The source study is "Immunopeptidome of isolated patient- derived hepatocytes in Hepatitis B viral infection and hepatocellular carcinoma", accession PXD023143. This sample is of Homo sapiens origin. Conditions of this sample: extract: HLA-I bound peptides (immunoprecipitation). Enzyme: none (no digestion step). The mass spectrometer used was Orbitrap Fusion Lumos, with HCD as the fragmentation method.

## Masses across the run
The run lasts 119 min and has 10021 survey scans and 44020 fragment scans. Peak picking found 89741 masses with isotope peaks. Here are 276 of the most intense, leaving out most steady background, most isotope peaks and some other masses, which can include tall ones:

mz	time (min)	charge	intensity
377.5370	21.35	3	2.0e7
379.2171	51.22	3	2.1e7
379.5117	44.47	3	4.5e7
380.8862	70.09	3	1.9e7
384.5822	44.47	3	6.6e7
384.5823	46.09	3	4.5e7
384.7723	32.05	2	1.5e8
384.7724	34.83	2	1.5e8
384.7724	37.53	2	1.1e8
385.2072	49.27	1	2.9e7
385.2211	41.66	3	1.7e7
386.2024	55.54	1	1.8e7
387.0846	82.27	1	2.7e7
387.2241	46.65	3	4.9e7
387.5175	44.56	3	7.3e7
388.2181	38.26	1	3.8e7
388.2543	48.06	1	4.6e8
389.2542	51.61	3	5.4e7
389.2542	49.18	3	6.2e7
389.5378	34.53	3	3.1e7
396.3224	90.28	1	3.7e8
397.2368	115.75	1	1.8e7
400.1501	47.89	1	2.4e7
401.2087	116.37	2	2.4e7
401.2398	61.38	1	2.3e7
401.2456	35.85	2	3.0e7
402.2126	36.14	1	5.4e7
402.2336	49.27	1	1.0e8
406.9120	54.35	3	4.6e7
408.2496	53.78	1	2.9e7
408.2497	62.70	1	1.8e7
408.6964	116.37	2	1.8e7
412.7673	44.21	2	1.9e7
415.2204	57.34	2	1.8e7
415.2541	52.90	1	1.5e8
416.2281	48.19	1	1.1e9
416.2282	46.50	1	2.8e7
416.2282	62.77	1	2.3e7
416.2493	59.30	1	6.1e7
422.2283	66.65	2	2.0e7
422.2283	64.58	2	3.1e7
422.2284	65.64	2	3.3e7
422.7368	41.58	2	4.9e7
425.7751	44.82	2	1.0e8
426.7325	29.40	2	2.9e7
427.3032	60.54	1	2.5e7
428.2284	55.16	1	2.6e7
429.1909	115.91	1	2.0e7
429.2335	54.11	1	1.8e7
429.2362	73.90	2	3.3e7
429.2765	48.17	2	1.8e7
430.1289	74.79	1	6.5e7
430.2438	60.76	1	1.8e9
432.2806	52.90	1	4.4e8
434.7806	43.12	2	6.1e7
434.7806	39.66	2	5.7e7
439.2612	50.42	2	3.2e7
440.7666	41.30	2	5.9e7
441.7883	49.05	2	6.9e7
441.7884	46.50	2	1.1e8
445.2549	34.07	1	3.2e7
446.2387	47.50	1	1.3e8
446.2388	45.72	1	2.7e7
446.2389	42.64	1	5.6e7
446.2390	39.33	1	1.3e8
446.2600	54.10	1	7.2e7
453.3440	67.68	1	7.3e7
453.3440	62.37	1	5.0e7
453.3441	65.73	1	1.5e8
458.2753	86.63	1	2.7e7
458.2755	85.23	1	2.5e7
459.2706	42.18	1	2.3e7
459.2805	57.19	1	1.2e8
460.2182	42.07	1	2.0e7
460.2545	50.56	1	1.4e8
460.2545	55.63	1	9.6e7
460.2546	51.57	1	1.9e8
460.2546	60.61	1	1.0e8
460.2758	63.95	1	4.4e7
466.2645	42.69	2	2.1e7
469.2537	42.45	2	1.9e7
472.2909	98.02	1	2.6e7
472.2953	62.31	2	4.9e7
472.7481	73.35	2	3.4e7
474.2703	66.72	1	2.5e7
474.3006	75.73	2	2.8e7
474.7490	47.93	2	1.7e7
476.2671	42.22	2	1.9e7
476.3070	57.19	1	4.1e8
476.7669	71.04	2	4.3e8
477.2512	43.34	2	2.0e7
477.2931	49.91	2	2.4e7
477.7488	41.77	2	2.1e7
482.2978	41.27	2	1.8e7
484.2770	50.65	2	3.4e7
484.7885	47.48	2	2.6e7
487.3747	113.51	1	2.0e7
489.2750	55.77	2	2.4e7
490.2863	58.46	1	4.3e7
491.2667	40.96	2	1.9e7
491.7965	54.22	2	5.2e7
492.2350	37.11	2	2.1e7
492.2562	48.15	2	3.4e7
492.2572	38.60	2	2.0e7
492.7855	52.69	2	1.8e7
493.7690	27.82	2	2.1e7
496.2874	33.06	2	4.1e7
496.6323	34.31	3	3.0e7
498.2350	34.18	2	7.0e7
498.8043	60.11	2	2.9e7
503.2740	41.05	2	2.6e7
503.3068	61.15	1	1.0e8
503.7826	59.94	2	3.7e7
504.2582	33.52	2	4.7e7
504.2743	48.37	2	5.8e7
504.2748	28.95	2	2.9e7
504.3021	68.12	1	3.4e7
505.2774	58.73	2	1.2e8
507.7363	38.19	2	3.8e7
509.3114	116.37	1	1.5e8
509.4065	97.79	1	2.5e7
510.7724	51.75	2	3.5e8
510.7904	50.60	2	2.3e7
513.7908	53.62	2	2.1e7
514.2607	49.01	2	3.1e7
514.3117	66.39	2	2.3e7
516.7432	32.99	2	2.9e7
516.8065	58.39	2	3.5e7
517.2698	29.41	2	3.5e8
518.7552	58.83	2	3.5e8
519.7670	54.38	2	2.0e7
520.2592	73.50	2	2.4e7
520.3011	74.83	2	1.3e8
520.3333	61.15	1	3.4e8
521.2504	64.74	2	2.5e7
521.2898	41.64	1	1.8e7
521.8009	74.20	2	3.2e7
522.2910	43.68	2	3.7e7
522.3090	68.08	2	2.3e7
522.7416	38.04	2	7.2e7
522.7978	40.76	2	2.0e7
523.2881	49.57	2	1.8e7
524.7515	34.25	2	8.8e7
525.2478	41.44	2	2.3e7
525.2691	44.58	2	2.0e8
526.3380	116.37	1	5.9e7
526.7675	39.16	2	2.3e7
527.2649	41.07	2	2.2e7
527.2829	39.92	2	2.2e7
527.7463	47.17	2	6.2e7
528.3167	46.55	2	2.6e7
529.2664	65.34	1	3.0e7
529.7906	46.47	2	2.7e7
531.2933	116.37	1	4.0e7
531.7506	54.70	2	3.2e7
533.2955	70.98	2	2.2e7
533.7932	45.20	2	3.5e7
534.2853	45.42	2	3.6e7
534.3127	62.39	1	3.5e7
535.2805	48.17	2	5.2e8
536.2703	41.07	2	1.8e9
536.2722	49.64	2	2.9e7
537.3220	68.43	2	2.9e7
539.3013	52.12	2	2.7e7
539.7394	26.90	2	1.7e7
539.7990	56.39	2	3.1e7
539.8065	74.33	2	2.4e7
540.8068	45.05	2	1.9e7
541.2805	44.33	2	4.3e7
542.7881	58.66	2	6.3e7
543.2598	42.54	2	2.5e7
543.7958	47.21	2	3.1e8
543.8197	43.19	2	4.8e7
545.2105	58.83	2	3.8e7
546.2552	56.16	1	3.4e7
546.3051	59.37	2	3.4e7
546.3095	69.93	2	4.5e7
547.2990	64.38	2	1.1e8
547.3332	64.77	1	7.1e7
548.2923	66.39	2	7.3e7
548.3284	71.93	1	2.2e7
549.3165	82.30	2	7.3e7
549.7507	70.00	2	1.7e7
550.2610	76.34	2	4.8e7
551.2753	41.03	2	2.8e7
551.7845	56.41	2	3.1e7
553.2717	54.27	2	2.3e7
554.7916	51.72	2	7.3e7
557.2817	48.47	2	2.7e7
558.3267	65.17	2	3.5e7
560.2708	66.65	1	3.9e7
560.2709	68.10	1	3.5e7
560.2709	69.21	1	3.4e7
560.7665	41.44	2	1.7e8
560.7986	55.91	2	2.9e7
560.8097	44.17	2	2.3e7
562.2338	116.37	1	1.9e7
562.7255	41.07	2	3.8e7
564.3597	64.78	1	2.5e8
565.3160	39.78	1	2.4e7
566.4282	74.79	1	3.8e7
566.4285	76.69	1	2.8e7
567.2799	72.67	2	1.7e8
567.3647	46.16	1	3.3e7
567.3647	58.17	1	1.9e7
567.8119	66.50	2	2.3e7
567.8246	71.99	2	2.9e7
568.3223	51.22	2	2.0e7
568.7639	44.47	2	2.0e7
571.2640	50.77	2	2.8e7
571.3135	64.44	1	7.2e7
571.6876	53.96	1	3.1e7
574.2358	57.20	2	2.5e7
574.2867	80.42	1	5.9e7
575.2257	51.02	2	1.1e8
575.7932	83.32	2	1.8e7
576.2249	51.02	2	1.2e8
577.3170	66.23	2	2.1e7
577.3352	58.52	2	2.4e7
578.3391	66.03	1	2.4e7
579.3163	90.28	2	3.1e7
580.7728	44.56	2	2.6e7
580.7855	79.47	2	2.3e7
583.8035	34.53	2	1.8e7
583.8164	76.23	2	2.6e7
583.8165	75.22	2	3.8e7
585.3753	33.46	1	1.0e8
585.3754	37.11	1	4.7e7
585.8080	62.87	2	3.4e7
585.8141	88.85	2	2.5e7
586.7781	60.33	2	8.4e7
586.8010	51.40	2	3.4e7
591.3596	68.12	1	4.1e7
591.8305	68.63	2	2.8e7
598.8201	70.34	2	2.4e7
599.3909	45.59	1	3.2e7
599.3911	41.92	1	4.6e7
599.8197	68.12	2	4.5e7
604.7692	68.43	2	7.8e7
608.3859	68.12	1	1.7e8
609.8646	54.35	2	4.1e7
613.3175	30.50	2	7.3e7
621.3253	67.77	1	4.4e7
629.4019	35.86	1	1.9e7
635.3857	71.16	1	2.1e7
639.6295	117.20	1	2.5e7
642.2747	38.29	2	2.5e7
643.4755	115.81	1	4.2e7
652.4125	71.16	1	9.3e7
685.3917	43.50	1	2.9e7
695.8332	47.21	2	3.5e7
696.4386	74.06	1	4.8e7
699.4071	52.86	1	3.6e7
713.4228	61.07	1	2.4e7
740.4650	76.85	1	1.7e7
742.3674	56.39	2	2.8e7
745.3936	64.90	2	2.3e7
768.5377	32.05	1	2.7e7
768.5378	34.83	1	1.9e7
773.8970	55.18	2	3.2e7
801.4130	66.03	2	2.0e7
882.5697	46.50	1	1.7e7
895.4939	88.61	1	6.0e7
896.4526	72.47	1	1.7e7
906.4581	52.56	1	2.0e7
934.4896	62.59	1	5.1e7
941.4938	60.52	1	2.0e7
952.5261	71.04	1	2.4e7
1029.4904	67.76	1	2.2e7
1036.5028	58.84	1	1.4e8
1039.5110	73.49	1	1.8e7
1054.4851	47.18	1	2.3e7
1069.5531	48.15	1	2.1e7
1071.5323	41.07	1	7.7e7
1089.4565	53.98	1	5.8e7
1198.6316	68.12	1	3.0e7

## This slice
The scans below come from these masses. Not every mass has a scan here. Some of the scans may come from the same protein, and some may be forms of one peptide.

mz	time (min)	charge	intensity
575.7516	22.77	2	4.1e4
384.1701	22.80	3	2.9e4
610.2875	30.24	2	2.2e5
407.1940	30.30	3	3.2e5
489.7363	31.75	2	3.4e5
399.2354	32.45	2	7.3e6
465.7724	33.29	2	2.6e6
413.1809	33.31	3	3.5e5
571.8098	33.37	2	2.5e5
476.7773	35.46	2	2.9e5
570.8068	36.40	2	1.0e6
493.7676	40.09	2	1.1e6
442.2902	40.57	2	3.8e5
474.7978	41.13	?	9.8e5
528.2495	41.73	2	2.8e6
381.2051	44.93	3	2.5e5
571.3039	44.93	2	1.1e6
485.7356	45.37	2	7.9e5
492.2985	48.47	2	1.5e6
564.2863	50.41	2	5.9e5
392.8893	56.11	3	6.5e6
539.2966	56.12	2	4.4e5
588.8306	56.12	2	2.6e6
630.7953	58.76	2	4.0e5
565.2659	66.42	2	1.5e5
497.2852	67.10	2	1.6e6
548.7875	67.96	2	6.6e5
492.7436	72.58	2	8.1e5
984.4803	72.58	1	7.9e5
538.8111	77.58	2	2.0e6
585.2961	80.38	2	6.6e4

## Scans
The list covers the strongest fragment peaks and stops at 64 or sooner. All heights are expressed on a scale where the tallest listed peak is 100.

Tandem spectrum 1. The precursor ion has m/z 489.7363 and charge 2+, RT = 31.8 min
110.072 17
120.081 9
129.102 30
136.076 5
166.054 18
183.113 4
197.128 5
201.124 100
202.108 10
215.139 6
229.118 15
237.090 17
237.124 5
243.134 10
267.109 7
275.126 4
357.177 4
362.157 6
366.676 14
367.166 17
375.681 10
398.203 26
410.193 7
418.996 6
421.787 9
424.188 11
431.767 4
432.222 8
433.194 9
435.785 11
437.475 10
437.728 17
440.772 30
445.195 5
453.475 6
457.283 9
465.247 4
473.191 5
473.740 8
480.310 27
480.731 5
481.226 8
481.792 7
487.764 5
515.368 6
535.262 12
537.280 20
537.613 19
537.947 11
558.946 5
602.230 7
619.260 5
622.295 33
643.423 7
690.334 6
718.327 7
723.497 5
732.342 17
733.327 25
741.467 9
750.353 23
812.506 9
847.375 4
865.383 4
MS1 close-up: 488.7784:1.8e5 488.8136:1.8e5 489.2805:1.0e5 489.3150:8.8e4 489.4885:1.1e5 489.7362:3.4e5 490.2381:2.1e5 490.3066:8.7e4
Proposed peptides:
1. DLQSHHEL	secure, 99%
From: Mothers against decapentaplegic homolog 9 (SMAD9, O15198) (or a close relative)
Ion assignments: 398.203 is y3, 535.262 is y4, 622.295 is y5, 750.353 is y6, 375.681 is y6(2+), 432.222 is y7(2+), 229.118 is b2, 357.177 is b3, 718.327 is b6, 847.375 is b7, 424.188 is b7(2+), 243.134 is y2-H2O, 732.342 is y6-H2O, 733.327 is y6-NH3, 366.676 is y6-H2O(2+), 367.166 is y6-NH3(2+), 201.124 is a2, 690.334 is a6, 480.731 is parent-H2O(2+), 481.226 is parent-NH3(2+), 267.109 is internal-HE, 275.126 is internal-HH, 362.157 is internal-SHH, 110.072 is immonium H

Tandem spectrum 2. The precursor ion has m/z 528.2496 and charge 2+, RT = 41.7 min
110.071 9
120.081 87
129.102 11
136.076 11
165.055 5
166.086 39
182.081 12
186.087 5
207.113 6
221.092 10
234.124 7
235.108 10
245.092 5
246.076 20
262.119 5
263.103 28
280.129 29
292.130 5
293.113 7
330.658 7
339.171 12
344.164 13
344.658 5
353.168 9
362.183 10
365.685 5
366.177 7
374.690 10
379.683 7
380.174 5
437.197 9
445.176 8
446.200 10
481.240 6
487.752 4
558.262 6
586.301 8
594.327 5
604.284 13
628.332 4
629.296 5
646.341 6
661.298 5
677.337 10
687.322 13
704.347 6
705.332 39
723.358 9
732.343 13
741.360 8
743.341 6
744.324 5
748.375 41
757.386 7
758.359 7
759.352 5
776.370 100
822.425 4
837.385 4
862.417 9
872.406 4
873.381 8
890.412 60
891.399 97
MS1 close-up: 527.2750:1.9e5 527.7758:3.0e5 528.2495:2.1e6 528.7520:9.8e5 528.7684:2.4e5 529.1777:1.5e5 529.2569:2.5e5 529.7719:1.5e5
Proposed peptides:
1. FARDNTANF	secure, 99%
From: Growth arrest-specific protein 2 (GAS2, O43903) (or a close relative)
Ion assignments: 166.086 is y1, 280.129 is y2, 837.385 is y7, 604.284 is b5, 705.332 is b6, 353.168 is b6(2+), 776.370 is b7, 890.412 is b8, 262.119 is y2-H2O, 263.103 is y2-NH3, 891.399 is y8-NH3, 446.200 is y8-NH3(2+), 687.322 is b6-H2O, 344.164 is b6-H2O(2+), 344.658 is b6-NH3(2+), 758.359 is b7-H2O, 379.683 is b7-H2O(2+), 380.174 is b7-NH3(2+), 872.406 is b8-H2O, 873.381 is b8-NH3, 437.197 is b8-NH3(2+), 677.337 is a6, 748.375 is a7, 862.417 is a8, 186.087 is internal-AN, 120.081 is immonium F

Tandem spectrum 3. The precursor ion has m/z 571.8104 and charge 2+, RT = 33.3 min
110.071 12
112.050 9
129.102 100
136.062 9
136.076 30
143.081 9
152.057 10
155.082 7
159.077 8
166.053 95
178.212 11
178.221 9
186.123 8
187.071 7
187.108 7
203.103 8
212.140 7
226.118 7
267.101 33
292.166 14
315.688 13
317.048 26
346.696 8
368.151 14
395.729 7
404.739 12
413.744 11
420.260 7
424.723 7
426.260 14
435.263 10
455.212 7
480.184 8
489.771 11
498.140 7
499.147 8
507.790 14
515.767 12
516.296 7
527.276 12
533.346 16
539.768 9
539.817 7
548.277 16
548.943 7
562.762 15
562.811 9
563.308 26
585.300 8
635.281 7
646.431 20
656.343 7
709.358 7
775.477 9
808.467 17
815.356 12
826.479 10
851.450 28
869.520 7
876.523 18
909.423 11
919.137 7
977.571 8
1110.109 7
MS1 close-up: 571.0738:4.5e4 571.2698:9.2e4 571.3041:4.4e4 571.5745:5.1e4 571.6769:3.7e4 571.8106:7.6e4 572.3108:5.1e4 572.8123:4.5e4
Proposed peptides:
1. YKKILETTM[+15.9949]	secure, 99%
From: Synergin gamma (SYNRG, Q9UMZ2)
Ion assignments: 166.053 is y1, 267.101 is y2, 368.151 is y3, 851.450 is y7, 292.166 is b2, 420.260 is b3, 533.346 is b4, 646.431 is b5, 775.477 is b6, 876.523 is b7, 977.571 is b8, 203.103 is y2-CH4SO, 562.811 is parent-H2O(2+), 136.076 is immonium Y

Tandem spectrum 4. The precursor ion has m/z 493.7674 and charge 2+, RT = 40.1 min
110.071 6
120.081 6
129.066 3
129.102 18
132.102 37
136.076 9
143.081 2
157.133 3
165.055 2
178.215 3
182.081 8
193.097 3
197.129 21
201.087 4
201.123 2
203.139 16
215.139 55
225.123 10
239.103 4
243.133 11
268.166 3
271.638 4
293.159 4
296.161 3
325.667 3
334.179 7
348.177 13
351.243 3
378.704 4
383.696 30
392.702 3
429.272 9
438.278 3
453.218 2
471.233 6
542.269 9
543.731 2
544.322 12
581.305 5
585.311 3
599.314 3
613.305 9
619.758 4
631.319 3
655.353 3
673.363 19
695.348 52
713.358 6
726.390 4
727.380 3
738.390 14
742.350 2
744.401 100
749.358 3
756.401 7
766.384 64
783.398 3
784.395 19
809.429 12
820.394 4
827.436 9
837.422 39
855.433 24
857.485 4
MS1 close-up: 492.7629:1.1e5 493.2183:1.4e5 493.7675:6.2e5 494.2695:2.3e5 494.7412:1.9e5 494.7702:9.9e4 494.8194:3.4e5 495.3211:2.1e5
Proposed peptides:
1. ELAERNAAL	secure, 99%
From: TSC22 domain family protein 4 (TSC22D4, Q9Y3Q8)
Ion assignments: 132.102 is y1, 203.139 is y2, 544.322 is y5, 673.363 is y6, 744.401 is y7, 857.485 is y8, 243.133 is b2, 599.314 is b5, 713.358 is b6, 784.395 is b7, 392.702 is b7(2+), 855.433 is b8, 655.353 is y6-H2O, 726.390 is y7-H2O, 727.380 is y7-NH3, 225.123 is b2-H2O, 296.161 is b3-H2O, 581.305 is b5-H2O, 695.348 is b6-H2O, 348.177 is b6-H2O(2+), 766.384 is b7-H2O, 383.696 is b7-H2O(2+), 837.422 is b8-H2O, 215.139 is a2, 756.401 is a7, 827.436 is a8, 143.081 is internal-AA, 201.087 is internal-AE, 471.233 is internal-AERN

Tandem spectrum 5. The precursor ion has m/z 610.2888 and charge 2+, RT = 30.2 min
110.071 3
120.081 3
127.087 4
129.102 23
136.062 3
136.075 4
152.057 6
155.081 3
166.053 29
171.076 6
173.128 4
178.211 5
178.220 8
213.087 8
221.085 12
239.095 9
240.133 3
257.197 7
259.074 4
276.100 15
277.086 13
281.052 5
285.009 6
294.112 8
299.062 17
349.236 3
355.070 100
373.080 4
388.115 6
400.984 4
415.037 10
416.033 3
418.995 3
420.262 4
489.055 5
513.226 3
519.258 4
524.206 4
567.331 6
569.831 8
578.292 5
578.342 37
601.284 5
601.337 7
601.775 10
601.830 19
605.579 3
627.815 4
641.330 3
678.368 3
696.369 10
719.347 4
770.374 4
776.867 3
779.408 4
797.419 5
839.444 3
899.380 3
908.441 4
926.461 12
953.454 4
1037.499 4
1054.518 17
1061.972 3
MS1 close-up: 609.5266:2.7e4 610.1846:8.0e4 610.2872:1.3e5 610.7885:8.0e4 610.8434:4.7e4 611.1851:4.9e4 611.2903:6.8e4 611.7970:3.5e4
Proposed peptides:
1. KKYFETEQM[+15.9949]	secure, 99%
From: F-BAR and double SH3 domains protein 2 (FCHSD2, O94868)
Ion assignments: 166.053 is y1, 294.112 is y2, 524.206 is y4, 257.197 is b2, 420.262 is b3, 567.331 is b4, 696.369 is b5, 797.419 is b6, 926.461 is b7, 1054.518 is b8, 276.100 is y2-H2O, 277.086 is y2-NH3, 899.380 is y7-CH4SO, 678.368 is b5-H2O, 779.408 is b6-H2O, 908.441 is b7-H2O, 1037.499 is b8-NH3, 578.292 is parent-CH4SO(2+), 601.284 is parent-H2O(2+), 601.775 is parent-NH3(2+), 120.081 is immonium F, 136.075 is immonium Y

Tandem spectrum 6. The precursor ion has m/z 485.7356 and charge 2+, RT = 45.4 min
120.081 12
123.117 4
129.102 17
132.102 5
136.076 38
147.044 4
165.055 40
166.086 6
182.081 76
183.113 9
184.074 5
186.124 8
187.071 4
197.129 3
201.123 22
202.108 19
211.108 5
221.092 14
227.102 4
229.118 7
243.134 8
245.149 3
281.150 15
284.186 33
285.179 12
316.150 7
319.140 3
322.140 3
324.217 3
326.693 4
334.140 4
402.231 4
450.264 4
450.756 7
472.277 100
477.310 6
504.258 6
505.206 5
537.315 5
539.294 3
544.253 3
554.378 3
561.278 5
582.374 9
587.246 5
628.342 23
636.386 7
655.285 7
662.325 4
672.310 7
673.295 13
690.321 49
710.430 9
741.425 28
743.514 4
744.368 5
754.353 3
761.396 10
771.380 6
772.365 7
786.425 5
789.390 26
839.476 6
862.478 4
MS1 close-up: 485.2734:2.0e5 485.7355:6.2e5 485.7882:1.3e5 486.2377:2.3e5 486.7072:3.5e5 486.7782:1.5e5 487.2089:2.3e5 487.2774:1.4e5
Proposed peptides:
1. GKGNFGEVY	secure, 98%
From: Tyrosine-protein kinase Fer (FER, P16591)
Ion assignments: 182.081 is y1, 281.150 is y2, 186.124 is b2, 504.258 is b5, 561.278 is b6, 690.321 is b7, 789.390 is b8, 544.253 is b6-NH3, 672.310 is b7-H2O, 673.295 is b7-NH3, 771.380 is b8-H2O, 772.365 is b8-NH3, 662.325 is a7, 761.396 is a8, 319.140 is internal-GNF, 334.140 is internal-FGE, 120.081 is immonium F, 136.076 is immonium Y

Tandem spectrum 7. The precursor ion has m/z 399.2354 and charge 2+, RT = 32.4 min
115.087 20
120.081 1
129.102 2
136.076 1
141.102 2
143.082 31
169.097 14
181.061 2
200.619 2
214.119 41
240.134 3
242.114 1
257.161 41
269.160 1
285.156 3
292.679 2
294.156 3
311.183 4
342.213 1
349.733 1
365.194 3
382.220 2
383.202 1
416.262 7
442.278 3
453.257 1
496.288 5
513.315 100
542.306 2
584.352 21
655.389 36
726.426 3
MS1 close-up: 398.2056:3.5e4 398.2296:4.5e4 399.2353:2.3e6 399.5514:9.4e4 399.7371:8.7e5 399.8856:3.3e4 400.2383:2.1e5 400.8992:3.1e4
Proposed peptides:
1. AAAAPRAVA	favoured, 80%
2. AAAALPGAR	outside chance, 10%
Different peptides fit this precursor.
Ion assignments (first sequence): 416.262 is y4, 513.315 is y5, 257.161 is y5(2+), 584.352 is y6, 292.679 is y6(2+), 655.389 is y7, 726.426 is y8, 143.082 is b2, 214.119 is b3, 285.156 is b4, 496.288 is y5-NH3, 115.087 is a2, 141.102 is internal-AP-CO, 169.097 is internal-AP, 240.134 is internal-AAP

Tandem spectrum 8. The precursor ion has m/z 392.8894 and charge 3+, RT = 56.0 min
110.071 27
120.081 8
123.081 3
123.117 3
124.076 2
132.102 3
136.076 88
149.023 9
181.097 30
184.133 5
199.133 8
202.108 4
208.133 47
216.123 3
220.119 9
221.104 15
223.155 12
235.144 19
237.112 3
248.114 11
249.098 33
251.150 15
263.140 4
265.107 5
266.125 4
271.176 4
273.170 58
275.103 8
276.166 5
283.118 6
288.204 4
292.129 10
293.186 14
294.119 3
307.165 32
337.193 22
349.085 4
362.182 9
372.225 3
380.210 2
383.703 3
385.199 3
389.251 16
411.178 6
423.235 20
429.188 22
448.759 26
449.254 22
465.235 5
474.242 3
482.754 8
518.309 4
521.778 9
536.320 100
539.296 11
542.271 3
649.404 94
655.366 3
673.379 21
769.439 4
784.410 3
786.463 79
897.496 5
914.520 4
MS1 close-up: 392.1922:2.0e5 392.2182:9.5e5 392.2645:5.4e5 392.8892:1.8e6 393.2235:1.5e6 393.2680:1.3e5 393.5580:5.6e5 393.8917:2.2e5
Proposed peptides:
1. VYQHLFTRI	secure, 99%
From: AP-5 complex subunit zeta-1 (AP5Z1, O43299)
Ion assignments: 132.102 is y1, 288.204 is y2, 389.251 is y3, 536.320 is y4, 649.404 is y5, 786.463 is y6, 914.520 is y7, 539.296 is y8(2+), 263.140 is b2, 271.176 is y2-NH3, 372.225 is y3-NH3, 518.309 is y4-H2O, 769.439 is y6-NH3, 897.496 is y7-NH3, 448.759 is y7-H2O(2+), 449.254 is y7-NH3(2+), 235.144 is a2, 223.155 is internal-HL-CO, 251.150 is internal-HL, 266.125 is internal-QH, 292.129 is internal-YQ, 429.188 is internal-YQH, 542.271 is internal-YQHL, 110.071 is immonium H, 120.081 is immonium F, 136.076 is immonium Y

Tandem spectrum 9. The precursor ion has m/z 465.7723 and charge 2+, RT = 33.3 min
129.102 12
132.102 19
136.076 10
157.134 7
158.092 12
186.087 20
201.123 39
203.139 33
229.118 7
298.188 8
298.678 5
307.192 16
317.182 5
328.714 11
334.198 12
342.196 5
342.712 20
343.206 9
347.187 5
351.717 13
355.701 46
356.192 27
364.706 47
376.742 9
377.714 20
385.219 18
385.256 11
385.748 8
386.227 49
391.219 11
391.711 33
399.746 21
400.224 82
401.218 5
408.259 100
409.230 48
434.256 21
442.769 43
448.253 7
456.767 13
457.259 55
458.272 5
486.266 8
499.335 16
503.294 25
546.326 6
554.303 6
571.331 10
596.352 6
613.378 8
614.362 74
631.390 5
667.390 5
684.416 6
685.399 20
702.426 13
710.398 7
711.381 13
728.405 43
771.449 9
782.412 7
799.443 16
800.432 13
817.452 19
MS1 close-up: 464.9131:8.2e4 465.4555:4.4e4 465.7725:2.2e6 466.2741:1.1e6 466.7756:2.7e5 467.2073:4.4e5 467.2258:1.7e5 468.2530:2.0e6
Proposed peptides:
1. DLRTKNAL	secure, 99%
From: Lysosomal Pro-X carboxypeptidase (PRCP, P42785)
Ion assignments: 132.102 is y1, 203.139 is y2, 317.182 is y3, 546.326 is y5, 702.426 is y6, 351.717 is y6(2+), 408.259 is y7(2+), 229.118 is b2, 385.219 is b3, 486.266 is b4, 614.362 is b5, 728.405 is b6, 364.706 is b6(2+), 799.443 is b7, 400.224 is b7(2+), 684.416 is y6-H2O, 685.399 is y6-NH3, 342.712 is y6-H2O(2+), 343.206 is y6-NH3(2+), 399.746 is y7-NH3(2+), 596.352 is b5-H2O, 298.678 is b5-H2O(2+), 710.398 is b6-H2O, 711.381 is b6-NH3, 355.701 is b6-H2O(2+), 356.192 is b6-NH3(2+), 782.412 is b7-NH3, 391.219 is b7-H2O(2+), 391.711 is b7-NH3(2+), 201.123 is a2, 458.272 is a4, 771.449 is a7, 456.767 is parent-H2O(2+), 457.259 is parent-NH3(2+), 158.092 is internal-NA-CO, 186.087 is internal-NA, 499.335 is internal-LRTK

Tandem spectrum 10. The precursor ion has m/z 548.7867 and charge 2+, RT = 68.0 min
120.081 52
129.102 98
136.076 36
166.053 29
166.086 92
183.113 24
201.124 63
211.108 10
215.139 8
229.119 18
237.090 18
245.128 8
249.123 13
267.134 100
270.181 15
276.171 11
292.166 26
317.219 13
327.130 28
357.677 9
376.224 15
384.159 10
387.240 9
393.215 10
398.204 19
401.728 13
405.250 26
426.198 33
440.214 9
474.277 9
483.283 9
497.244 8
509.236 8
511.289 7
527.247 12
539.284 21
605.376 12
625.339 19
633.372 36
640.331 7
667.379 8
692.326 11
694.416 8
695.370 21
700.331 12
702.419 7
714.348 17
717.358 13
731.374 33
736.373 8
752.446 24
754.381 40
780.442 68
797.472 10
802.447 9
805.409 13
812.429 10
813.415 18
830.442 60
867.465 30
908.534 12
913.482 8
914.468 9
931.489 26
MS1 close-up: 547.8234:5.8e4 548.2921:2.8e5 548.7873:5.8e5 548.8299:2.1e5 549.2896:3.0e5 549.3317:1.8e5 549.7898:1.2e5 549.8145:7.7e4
Proposed peptides:
1. YKLPDNVTF	secure, 99%
From: Sorbitol dehydrogenase (SORD, Q00796)
Ion assignments: 166.086 is y1, 267.134 is y2, 692.326 is y6, 805.409 is y7, 292.166 is b2, 405.250 is b3, 731.374 is b6, 830.442 is b7, 931.489 is b8, 249.123 is y2-H2O, 387.240 is b3-H2O, 714.348 is b6-NH3, 357.677 is b6-NH3(2+), 812.429 is b7-H2O, 813.415 is b7-NH3, 913.482 is b8-H2O, 914.468 is b8-NH3, 802.447 is a7, 327.130 is internal-PDN, 426.198 is internal-PDNV, 440.214 is internal-LPDN, 527.247 is internal-PDNVT, 120.081 is immonium F, 136.076 is immonium Y

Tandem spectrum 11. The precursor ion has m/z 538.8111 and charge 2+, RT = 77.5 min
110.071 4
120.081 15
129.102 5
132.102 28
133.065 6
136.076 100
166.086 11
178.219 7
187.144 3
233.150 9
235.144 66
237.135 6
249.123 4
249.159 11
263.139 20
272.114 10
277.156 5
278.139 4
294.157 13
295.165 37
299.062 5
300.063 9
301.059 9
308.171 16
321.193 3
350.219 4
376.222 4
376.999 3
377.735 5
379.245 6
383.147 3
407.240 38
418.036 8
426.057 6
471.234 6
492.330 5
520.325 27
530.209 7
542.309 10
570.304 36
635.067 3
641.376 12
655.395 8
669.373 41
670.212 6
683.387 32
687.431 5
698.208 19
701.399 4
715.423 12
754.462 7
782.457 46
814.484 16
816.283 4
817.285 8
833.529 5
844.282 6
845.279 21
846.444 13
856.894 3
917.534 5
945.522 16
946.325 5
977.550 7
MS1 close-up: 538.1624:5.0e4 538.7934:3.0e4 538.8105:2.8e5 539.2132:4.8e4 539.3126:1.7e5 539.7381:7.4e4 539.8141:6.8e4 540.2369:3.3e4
Proposed peptides:
1. VYLGHVIYL	secure, 99%
From: Gap junction alpha-4 protein (GJA4, P35212)
Ion assignments: 132.102 is y1, 295.165 is y2, 701.399 is y6, 814.484 is y7, 977.550 is y8, 263.139 is b2, 376.222 is b3, 570.304 is b5, 669.373 is b6, 782.457 is b7, 945.522 is b8, 277.156 is y2-H2O, 235.144 is a2, 542.309 is a5, 641.376 is a6, 754.462 is a7, 237.135 is internal-HV, 294.157 is internal-GHV, 308.171 is internal-LGH, 350.219 is internal-HVI, 407.240 is internal-LGHV, 471.234 is internal-YLGH, 110.071 is immonium H, 136.076 is immonium Y

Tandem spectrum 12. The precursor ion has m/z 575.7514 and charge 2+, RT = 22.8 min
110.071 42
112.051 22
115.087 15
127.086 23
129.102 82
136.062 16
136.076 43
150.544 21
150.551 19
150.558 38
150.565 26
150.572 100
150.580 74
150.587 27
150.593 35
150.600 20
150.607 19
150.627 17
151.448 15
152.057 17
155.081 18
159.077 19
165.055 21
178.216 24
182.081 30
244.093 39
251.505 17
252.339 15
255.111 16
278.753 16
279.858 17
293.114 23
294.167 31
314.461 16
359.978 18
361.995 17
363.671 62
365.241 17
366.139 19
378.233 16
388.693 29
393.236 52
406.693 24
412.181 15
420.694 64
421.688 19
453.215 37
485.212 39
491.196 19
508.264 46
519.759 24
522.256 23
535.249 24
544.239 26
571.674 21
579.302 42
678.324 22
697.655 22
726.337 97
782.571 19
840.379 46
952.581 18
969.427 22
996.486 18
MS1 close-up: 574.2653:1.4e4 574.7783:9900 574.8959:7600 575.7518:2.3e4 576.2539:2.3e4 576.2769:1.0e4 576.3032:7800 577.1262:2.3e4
Proposed peptides:
1. RHVDAM[+15.9949]NEY	secure, 99%
From: Tetratricopeptide repeat protein 14 (TTC14, Q96N46)
Ion assignments: 182.081 is y1, 294.167 is b2, 393.236 is b3, 508.264 is b4, 579.302 is b5, 726.337 is b6, 363.671 is b6(2+), 840.379 is b7, 420.694 is b7(2+), 969.427 is b8, 485.212 is b8(2+), 293.114 is y2-H2O, 412.181 is b7-NH3(2+), 365.241 is a3, 110.071 is immonium H, 136.076 is immonium Y

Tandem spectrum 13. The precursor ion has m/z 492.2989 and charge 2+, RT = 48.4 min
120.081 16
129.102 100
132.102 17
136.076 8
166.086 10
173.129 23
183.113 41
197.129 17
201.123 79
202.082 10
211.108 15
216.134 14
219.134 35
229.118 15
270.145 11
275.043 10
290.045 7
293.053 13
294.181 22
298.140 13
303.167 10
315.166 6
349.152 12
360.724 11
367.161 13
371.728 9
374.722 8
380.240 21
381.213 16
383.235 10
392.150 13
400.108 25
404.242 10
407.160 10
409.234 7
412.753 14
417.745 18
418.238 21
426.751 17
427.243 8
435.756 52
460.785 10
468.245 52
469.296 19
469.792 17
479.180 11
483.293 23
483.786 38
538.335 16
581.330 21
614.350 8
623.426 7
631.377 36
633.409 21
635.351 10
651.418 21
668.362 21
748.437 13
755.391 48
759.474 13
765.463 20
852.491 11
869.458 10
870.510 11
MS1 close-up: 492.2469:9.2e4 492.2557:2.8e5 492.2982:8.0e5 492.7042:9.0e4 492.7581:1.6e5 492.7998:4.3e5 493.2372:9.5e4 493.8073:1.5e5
Proposed peptides:
1. [-17.0265]-QIKGKINSI	secure, 99%
From: Adenylyl cyclase-associated protein 1 (CAP1, Q01518)
Ion assignments: 132.102 is y1, 219.134 is y2, 631.377 is y6, 759.474 is y7, 380.240 is y7(2+), 538.335 is b5, 651.418 is b6, 765.463 is b7, 383.235 is b7(2+), 852.491 is b8, 426.751 is b8(2+), 201.123 is y2-H2O, 315.166 is y3-H2O, 614.350 is y6-NH3, 371.728 is y7-NH3(2+), 633.409 is b6-H2O, 748.437 is b7-NH3, 374.722 is b7-NH3(2+), 417.745 is b8-H2O(2+), 418.238 is b8-NH3(2+), 197.129 is a2, 623.426 is a6, 483.293 is parent-H2O(2+), 483.786 is parent-NH3(2+)
Apparently also in the isolation window: EVSSISSKF, 2+, precursor 492.26. Ions: 166.086 is y1, 229.118 is b2, 294.181 is y2, 381.213 is y3, 468.245 is y4, 581.330 is y5, 668.362 is y6, 755.391 is y7

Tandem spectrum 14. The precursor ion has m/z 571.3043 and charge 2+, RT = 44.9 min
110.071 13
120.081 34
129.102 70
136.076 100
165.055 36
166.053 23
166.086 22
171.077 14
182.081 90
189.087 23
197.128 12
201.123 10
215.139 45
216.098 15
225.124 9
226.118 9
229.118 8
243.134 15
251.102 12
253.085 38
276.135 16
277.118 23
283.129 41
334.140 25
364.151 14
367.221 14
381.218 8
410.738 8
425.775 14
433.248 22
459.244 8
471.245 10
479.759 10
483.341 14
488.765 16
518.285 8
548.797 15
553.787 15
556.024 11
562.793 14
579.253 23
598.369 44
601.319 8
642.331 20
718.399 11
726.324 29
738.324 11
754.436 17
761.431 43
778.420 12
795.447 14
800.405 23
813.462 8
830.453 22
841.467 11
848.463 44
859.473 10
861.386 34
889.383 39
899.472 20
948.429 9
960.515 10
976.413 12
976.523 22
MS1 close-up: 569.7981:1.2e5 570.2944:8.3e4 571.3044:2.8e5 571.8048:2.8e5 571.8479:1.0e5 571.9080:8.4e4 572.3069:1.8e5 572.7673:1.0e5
Proposed peptides:
1. RKVVDYSQF	secure, 99%
From: Nuclear ubiquitous casein and cyclin-dependent kinase substrate 1 (NUCKS1, Q9H1E3)
Ion assignments: 166.086 is y1, 483.341 is b4, 598.369 is b5, 761.431 is b6, 381.218 is b6(2+), 848.463 is b7, 976.523 is b8, 488.765 is b8(2+), 276.135 is y2-H2O, 277.118 is y2-NH3, 364.151 is y3-NH3, 830.453 is b7-H2O, 479.759 is b8-H2O(2+), 562.793 is parent-NH3(2+), 120.081 is immonium F, 136.076 is immonium Y

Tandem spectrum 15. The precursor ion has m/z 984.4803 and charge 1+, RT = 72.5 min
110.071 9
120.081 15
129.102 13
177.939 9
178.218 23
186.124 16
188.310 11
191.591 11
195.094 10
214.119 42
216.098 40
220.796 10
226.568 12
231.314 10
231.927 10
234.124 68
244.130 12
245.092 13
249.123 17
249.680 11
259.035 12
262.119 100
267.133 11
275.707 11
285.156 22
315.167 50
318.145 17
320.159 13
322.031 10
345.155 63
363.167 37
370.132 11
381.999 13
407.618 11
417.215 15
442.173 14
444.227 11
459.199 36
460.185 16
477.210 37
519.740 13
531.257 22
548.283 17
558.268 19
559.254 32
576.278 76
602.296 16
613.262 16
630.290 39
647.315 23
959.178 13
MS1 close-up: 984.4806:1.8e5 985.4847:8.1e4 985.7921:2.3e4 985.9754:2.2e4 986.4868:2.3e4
Proposed peptides:
1. NFTNVAATF	secure, 99%
From: ATP-citrate synthase (ACLY, P53396)
Ion assignments: 267.133 is y2, 262.119 is b2, 363.167 is b3, 477.210 is b4, 576.278 is b5, 647.315 is b6, 249.123 is y2-H2O, 320.159 is y3-H2O, 459.199 is b4-H2O, 460.185 is b4-NH3, 558.268 is b5-H2O, 559.254 is b5-NH3, 630.290 is b6-NH3, 234.124 is a2, 548.283 is a5, 186.124 is internal-NV-CO, 214.119 is internal-NV, 216.098 is internal-TN, 244.130 is internal-AAT, 285.156 is internal-NVA, 315.167 is internal-TNV, 120.081 is immonium F

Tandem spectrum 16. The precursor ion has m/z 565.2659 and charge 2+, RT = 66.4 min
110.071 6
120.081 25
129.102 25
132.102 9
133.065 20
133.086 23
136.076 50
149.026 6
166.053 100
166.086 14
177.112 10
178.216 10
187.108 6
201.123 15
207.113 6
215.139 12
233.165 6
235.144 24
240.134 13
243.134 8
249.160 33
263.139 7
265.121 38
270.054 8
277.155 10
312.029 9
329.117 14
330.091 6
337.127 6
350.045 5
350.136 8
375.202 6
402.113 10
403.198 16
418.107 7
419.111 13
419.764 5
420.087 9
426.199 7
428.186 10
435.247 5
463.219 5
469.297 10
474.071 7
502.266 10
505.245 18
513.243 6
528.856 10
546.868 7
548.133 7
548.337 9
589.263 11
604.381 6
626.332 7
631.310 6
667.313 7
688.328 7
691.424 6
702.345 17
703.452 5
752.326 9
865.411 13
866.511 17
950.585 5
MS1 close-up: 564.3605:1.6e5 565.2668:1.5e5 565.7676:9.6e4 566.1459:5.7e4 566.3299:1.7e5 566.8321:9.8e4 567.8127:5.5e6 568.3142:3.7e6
Proposed peptides:
1. IYADPAAYVM[+15.9949]	secure, 99%
From: Pleckstrin homology domain-containing family A member 6 (PLEKHA6, Q9Y2H5)
Ion assignments: 166.053 is y1, 265.121 is y2, 428.186 is y3, 667.313 is y6, 277.155 is b2, 463.219 is b4, 631.310 is b6, 702.345 is b7, 865.411 is b8, 201.123 is y2-CH4SO, 249.160 is a2, 240.134 is internal-PAA, 350.136 is internal-YAD, 403.198 is internal-PAAY, 502.266 is internal-PAAYV, 136.076 is immonium Y

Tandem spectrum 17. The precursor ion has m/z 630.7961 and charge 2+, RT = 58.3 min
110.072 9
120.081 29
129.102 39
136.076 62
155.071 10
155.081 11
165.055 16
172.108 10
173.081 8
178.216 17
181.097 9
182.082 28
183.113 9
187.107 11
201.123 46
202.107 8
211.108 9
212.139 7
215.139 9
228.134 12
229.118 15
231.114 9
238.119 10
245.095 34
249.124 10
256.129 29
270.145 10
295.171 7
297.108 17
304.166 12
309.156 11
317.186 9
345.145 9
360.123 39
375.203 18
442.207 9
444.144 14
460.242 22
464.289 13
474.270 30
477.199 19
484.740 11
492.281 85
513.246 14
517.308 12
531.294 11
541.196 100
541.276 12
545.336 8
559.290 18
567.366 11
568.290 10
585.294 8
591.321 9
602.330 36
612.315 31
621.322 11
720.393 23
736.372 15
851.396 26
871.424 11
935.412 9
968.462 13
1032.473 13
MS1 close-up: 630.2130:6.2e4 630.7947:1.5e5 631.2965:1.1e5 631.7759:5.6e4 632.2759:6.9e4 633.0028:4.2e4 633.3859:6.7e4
Proposed peptides:
1. EVPPPTVPM[+15.9949]DY	secure, 99%
From: ATP-citrate synthase (ACLY, P53396)
Ion assignments: 182.082 is y1, 297.108 is y2, 444.144 is y3, 541.196 is y4, 935.412 is y8, 1032.473 is y9, 229.118 is b2, 621.322 is b6, 720.393 is b7, 477.199 is y4-CH4SO, 871.424 is y8-CH4SO, 211.108 is b2-H2O, 201.123 is a2, 360.123 is internal-PM[+15.9949]D, 492.281 is internal-PPPTV, 136.076 is immonium Y

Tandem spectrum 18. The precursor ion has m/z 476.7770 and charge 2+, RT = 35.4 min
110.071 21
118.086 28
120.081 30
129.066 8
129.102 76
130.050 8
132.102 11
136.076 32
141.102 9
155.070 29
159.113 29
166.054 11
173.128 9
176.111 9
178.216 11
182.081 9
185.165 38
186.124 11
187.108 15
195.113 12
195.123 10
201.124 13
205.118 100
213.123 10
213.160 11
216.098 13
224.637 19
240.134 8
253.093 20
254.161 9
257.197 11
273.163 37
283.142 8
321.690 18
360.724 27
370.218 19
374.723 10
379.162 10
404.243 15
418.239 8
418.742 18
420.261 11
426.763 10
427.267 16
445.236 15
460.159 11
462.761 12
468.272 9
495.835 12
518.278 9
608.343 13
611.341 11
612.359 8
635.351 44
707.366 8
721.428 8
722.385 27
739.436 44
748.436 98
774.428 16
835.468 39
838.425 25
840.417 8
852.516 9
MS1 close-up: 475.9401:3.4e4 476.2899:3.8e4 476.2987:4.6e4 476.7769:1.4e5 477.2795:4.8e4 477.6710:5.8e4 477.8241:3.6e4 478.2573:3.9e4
Proposed peptides:
1. KKYSGALSV	secure, 98%
From: Ubinuclein-1 (UBN1, Q9NPG3)
Ion assignments: 118.086 is y1, 205.118 is y2, 257.197 is b2, 420.261 is b3, 635.351 is b6, 748.436 is b7, 374.723 is b7(2+), 835.468 is b8, 418.239 is b8(2+), 187.108 is y2-H2O, 216.098 is internal-SGA, 379.162 is internal-YSGA, 136.076 is immonium Y

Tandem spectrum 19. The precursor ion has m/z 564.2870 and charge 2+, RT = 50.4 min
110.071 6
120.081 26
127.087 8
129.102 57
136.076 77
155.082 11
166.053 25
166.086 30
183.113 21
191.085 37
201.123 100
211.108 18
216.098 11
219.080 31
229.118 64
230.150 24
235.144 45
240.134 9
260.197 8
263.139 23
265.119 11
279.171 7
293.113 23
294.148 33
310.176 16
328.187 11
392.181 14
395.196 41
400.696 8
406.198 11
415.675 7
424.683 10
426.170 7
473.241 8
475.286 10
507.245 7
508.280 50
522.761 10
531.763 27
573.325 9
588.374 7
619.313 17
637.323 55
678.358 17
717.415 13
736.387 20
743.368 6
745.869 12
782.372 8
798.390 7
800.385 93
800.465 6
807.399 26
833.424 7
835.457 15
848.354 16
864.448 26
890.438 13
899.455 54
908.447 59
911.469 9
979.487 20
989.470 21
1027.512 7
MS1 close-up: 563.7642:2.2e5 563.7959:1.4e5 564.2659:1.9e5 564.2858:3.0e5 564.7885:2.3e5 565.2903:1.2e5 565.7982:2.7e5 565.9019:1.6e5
Proposed peptides:
1. EVVYELTKM[+15.9949]	secure, 99%
From: Mothers against decapentaplegic homolog 9 (SMAD9, O15198)
Ion assignments: 166.053 is y1, 294.148 is y2, 395.196 is y3, 508.280 is y4, 637.323 is y5, 800.385 is y6, 400.696 is y6(2+), 899.455 is y7, 229.118 is b2, 328.187 is b3, 230.150 is y2-CH4SO, 573.325 is y5-CH4SO, 619.313 is y5-H2O, 736.387 is y6-CH4SO, 782.372 is y6-H2O, 392.181 is y6-NH3(2+), 835.457 is y7-CH4SO, 211.108 is b2-H2O, 310.176 is b3-H2O, 473.241 is b4-H2O, 201.123 is a2, 235.144 is internal-VY-CO, 263.139 is internal-VY, 265.119 is internal-YE-CO, 293.113 is internal-YE, 406.198 is internal-YEL, 507.245 is internal-YELT, 136.076 is immonium Y
Apparently also in the isolation window: M[+15.9949]ATEDRQLF, 2+, precursor 563.76. Ions: 166.086 is y1, 219.080 is b2, 279.171 is y2, 678.358 is y5, 807.399 is y6, 848.354 is b7, 908.447 is y7, 979.487 is y8

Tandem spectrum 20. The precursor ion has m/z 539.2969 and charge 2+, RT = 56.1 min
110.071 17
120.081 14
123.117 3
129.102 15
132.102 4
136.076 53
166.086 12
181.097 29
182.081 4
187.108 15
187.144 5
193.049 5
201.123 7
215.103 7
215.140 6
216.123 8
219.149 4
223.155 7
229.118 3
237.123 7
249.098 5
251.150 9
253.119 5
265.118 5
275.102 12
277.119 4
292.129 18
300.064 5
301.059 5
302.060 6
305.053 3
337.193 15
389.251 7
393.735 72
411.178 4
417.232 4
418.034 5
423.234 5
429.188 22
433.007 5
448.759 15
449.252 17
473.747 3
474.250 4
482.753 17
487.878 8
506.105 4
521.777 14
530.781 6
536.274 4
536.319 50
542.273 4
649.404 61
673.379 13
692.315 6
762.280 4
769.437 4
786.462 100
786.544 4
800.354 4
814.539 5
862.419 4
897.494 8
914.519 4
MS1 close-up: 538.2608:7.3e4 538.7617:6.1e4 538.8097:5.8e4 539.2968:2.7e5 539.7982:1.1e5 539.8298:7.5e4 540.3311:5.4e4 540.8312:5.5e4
Compared with scan 8, the neutral mass is about 99.07 Da lighter. Recurring here: scan 8's y1, y3, y4, y5, y6 and y7.
Proposed peptides:
1. YQHLFTRI	secure, 99%
From: AP-5 complex subunit zeta-1 (AP5Z1, O43299)
Ion assignments: 132.102 is y1, 389.251 is y3, 536.319 is y4, 649.404 is y5, 786.462 is y6, 393.735 is y6(2+), 914.519 is y7, 292.129 is b2, 429.188 is b3, 542.273 is b4, 473.747 is b7(2+), 769.437 is y6-NH3, 897.494 is y7-NH3, 448.759 is y7-H2O(2+), 449.252 is y7-NH3(2+), 275.102 is b2-NH3, 411.178 is b3-H2O, 530.781 is parent-NH3(2+), 223.155 is internal-HL-CO, 251.150 is internal-HL, 110.071 is immonium H, 120.081 is immonium F, 136.076 is immonium Y, 474.250 is b7(2+) M+1

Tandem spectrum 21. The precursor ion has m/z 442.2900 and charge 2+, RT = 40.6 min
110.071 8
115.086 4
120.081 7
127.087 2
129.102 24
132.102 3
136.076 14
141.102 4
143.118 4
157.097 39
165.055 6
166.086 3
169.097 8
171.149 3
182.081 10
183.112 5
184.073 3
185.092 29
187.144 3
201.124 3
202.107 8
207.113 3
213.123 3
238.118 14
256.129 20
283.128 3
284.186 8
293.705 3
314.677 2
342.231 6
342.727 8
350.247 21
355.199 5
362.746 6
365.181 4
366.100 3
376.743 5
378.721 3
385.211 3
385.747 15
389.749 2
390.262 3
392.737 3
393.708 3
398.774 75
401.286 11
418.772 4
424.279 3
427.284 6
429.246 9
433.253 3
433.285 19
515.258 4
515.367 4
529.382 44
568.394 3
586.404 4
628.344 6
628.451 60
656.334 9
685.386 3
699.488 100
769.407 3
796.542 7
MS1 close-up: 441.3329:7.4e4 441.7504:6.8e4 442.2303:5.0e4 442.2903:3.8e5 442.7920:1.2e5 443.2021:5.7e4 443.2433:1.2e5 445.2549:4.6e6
Proposed peptides:
1. SPAVKRLL	secure, 99%
From: Mothers against decapentaplegic homolog 9 (SMAD9, O15198) (or a close relative)
Ion assignments: 132.102 is y1, 401.286 is y3, 529.382 is y4, 628.451 is y5, 699.488 is y6, 350.247 is y6(2+), 796.542 is y7, 398.774 is y7(2+), 185.092 is b2, 256.129 is b3, 355.199 is b4, 376.743 is b7(2+), 390.262 is y7-NH3(2+), 238.118 is b3-H2O, 157.097 is a2, 433.285 is parent-H2O(2+), 141.102 is internal-PA-CO, 169.097 is internal-PA

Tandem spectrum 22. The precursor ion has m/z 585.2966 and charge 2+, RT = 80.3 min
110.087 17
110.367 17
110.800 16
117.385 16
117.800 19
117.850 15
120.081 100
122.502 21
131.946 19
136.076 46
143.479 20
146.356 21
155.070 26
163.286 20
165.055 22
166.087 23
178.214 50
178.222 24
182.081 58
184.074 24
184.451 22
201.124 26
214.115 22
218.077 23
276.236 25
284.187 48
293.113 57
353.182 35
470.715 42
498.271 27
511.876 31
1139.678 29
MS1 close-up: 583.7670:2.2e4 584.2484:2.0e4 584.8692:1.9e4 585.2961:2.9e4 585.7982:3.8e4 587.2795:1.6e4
Proposed peptides: not identified

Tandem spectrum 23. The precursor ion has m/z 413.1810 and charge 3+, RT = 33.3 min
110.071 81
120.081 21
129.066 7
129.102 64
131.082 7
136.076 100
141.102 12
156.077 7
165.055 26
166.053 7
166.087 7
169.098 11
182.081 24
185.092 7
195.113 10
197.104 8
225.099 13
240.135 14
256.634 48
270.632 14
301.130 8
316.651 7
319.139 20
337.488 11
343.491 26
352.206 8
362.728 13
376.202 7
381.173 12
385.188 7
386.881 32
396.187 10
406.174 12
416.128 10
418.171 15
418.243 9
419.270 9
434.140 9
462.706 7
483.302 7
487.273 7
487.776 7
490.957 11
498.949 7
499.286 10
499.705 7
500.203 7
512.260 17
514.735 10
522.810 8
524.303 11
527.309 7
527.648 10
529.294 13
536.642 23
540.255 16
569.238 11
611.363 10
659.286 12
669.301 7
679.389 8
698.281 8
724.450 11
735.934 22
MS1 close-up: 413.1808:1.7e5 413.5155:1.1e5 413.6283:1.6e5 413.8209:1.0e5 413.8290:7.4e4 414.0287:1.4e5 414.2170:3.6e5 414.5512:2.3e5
Proposed peptides:
1. [-17.0265]-QKYHEYSHY	secure, 99%
From: Protein unc-93 homolog B1 (UNC93B1, Q9H1C4)
Ion assignments: 182.081 is y1, 319.139 is y2, 406.174 is y3, 569.238 is y4, 698.281 is y5, 418.171 is y6(2+), 499.705 is y7(2+), 240.135 is b2, 540.255 is b4, 270.632 is b4(2+), 669.301 is b5, 301.130 is y2-H2O, 385.188 is b3-H2O, 512.260 is a4, 110.071 is immonium H, 136.076 is immonium Y, 500.203 is y7(2+) M+1

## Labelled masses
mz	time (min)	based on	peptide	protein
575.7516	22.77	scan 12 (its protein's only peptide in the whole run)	RHVDAM[+15.9949]NEY	TTC14 (rests on one peptide)
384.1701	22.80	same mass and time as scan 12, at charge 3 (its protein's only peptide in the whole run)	RHVDAM[+15.9949]NEY	TTC14 (rests on one peptide)
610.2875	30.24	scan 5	KKYFETEQM[+15.9949]	FCHSD2
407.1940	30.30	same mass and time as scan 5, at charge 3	KKYFETEQM[+15.9949]	FCHSD2
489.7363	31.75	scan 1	DLQSHHEL	SMAD9 (or a close relative)
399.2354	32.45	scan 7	AAAAPRAVA (uncertain)	-
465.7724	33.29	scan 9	DLRTKNAL	PRCP
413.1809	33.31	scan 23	[-17.0265]-QKYHEYSHY	UNC93B1
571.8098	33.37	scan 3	YKKILETTM[+15.9949]	SYNRG
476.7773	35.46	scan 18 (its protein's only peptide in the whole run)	KKYSGALSV	UBN1 (rests on one peptide)
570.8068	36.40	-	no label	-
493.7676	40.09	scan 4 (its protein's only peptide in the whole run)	ELAERNAAL	TSC22D4 (rests on one peptide)
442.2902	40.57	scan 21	SPAVKRLL	SMAD9 (or a close relative)
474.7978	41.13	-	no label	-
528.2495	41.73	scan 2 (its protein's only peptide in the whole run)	FARDNTANF	GAS2 (or a close relative) (rests on one peptide)
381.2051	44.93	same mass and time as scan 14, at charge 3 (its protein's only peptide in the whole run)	RKVVDYSQF	NUCKS1 (rests on one peptide)
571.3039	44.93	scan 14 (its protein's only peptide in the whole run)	RKVVDYSQF	NUCKS1 (rests on one peptide)
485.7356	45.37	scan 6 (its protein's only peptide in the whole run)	GKGNFGEVY	FER (rests on one peptide)
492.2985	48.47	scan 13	[-17.0265]-QIKGKINSI	CAP1
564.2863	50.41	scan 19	EVVYELTKM[+15.9949]	SMAD9
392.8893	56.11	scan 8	VYQHLFTRI	AP5Z1
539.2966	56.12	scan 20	YQHLFTRI	AP5Z1
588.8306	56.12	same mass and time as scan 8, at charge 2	VYQHLFTRI	AP5Z1
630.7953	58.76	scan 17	EVPPPTVPM[+15.9949]DY	ACLY
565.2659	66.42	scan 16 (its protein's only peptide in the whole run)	IYADPAAYVM[+15.9949]	PLEKHA6 (rests on one peptide)
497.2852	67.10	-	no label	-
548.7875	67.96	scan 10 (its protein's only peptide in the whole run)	YKLPDNVTF	SORD (rests on one peptide)
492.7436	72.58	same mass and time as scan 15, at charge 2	NFTNVAATF	ACLY
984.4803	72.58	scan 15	NFTNVAATF	ACLY
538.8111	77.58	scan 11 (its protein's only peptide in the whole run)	VYLGHVIYL	GJA4 (rests on one peptide)
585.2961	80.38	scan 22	no label	-

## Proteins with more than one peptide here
- Scans 1, 19 and 21: 3 peptides of Mothers against decapentaplegic homolog 9 (SMAD9, O15198). These scans cover residues 15-22, 100-107 and 403-411 of its 467 residues. 2 of the peptides could also come from a close relative.
- Scans 8 and 20: 2 peptides of AP-5 complex subunit zeta-1 (AP5Z1, O43299). These scans cover residues 388-396 of its 807 residues.
- Scans 15 and 17: 2 peptides of ATP-citrate synthase (ACLY, P53396). These scans cover residues 346-354 and 815-825 of its 1101 residues.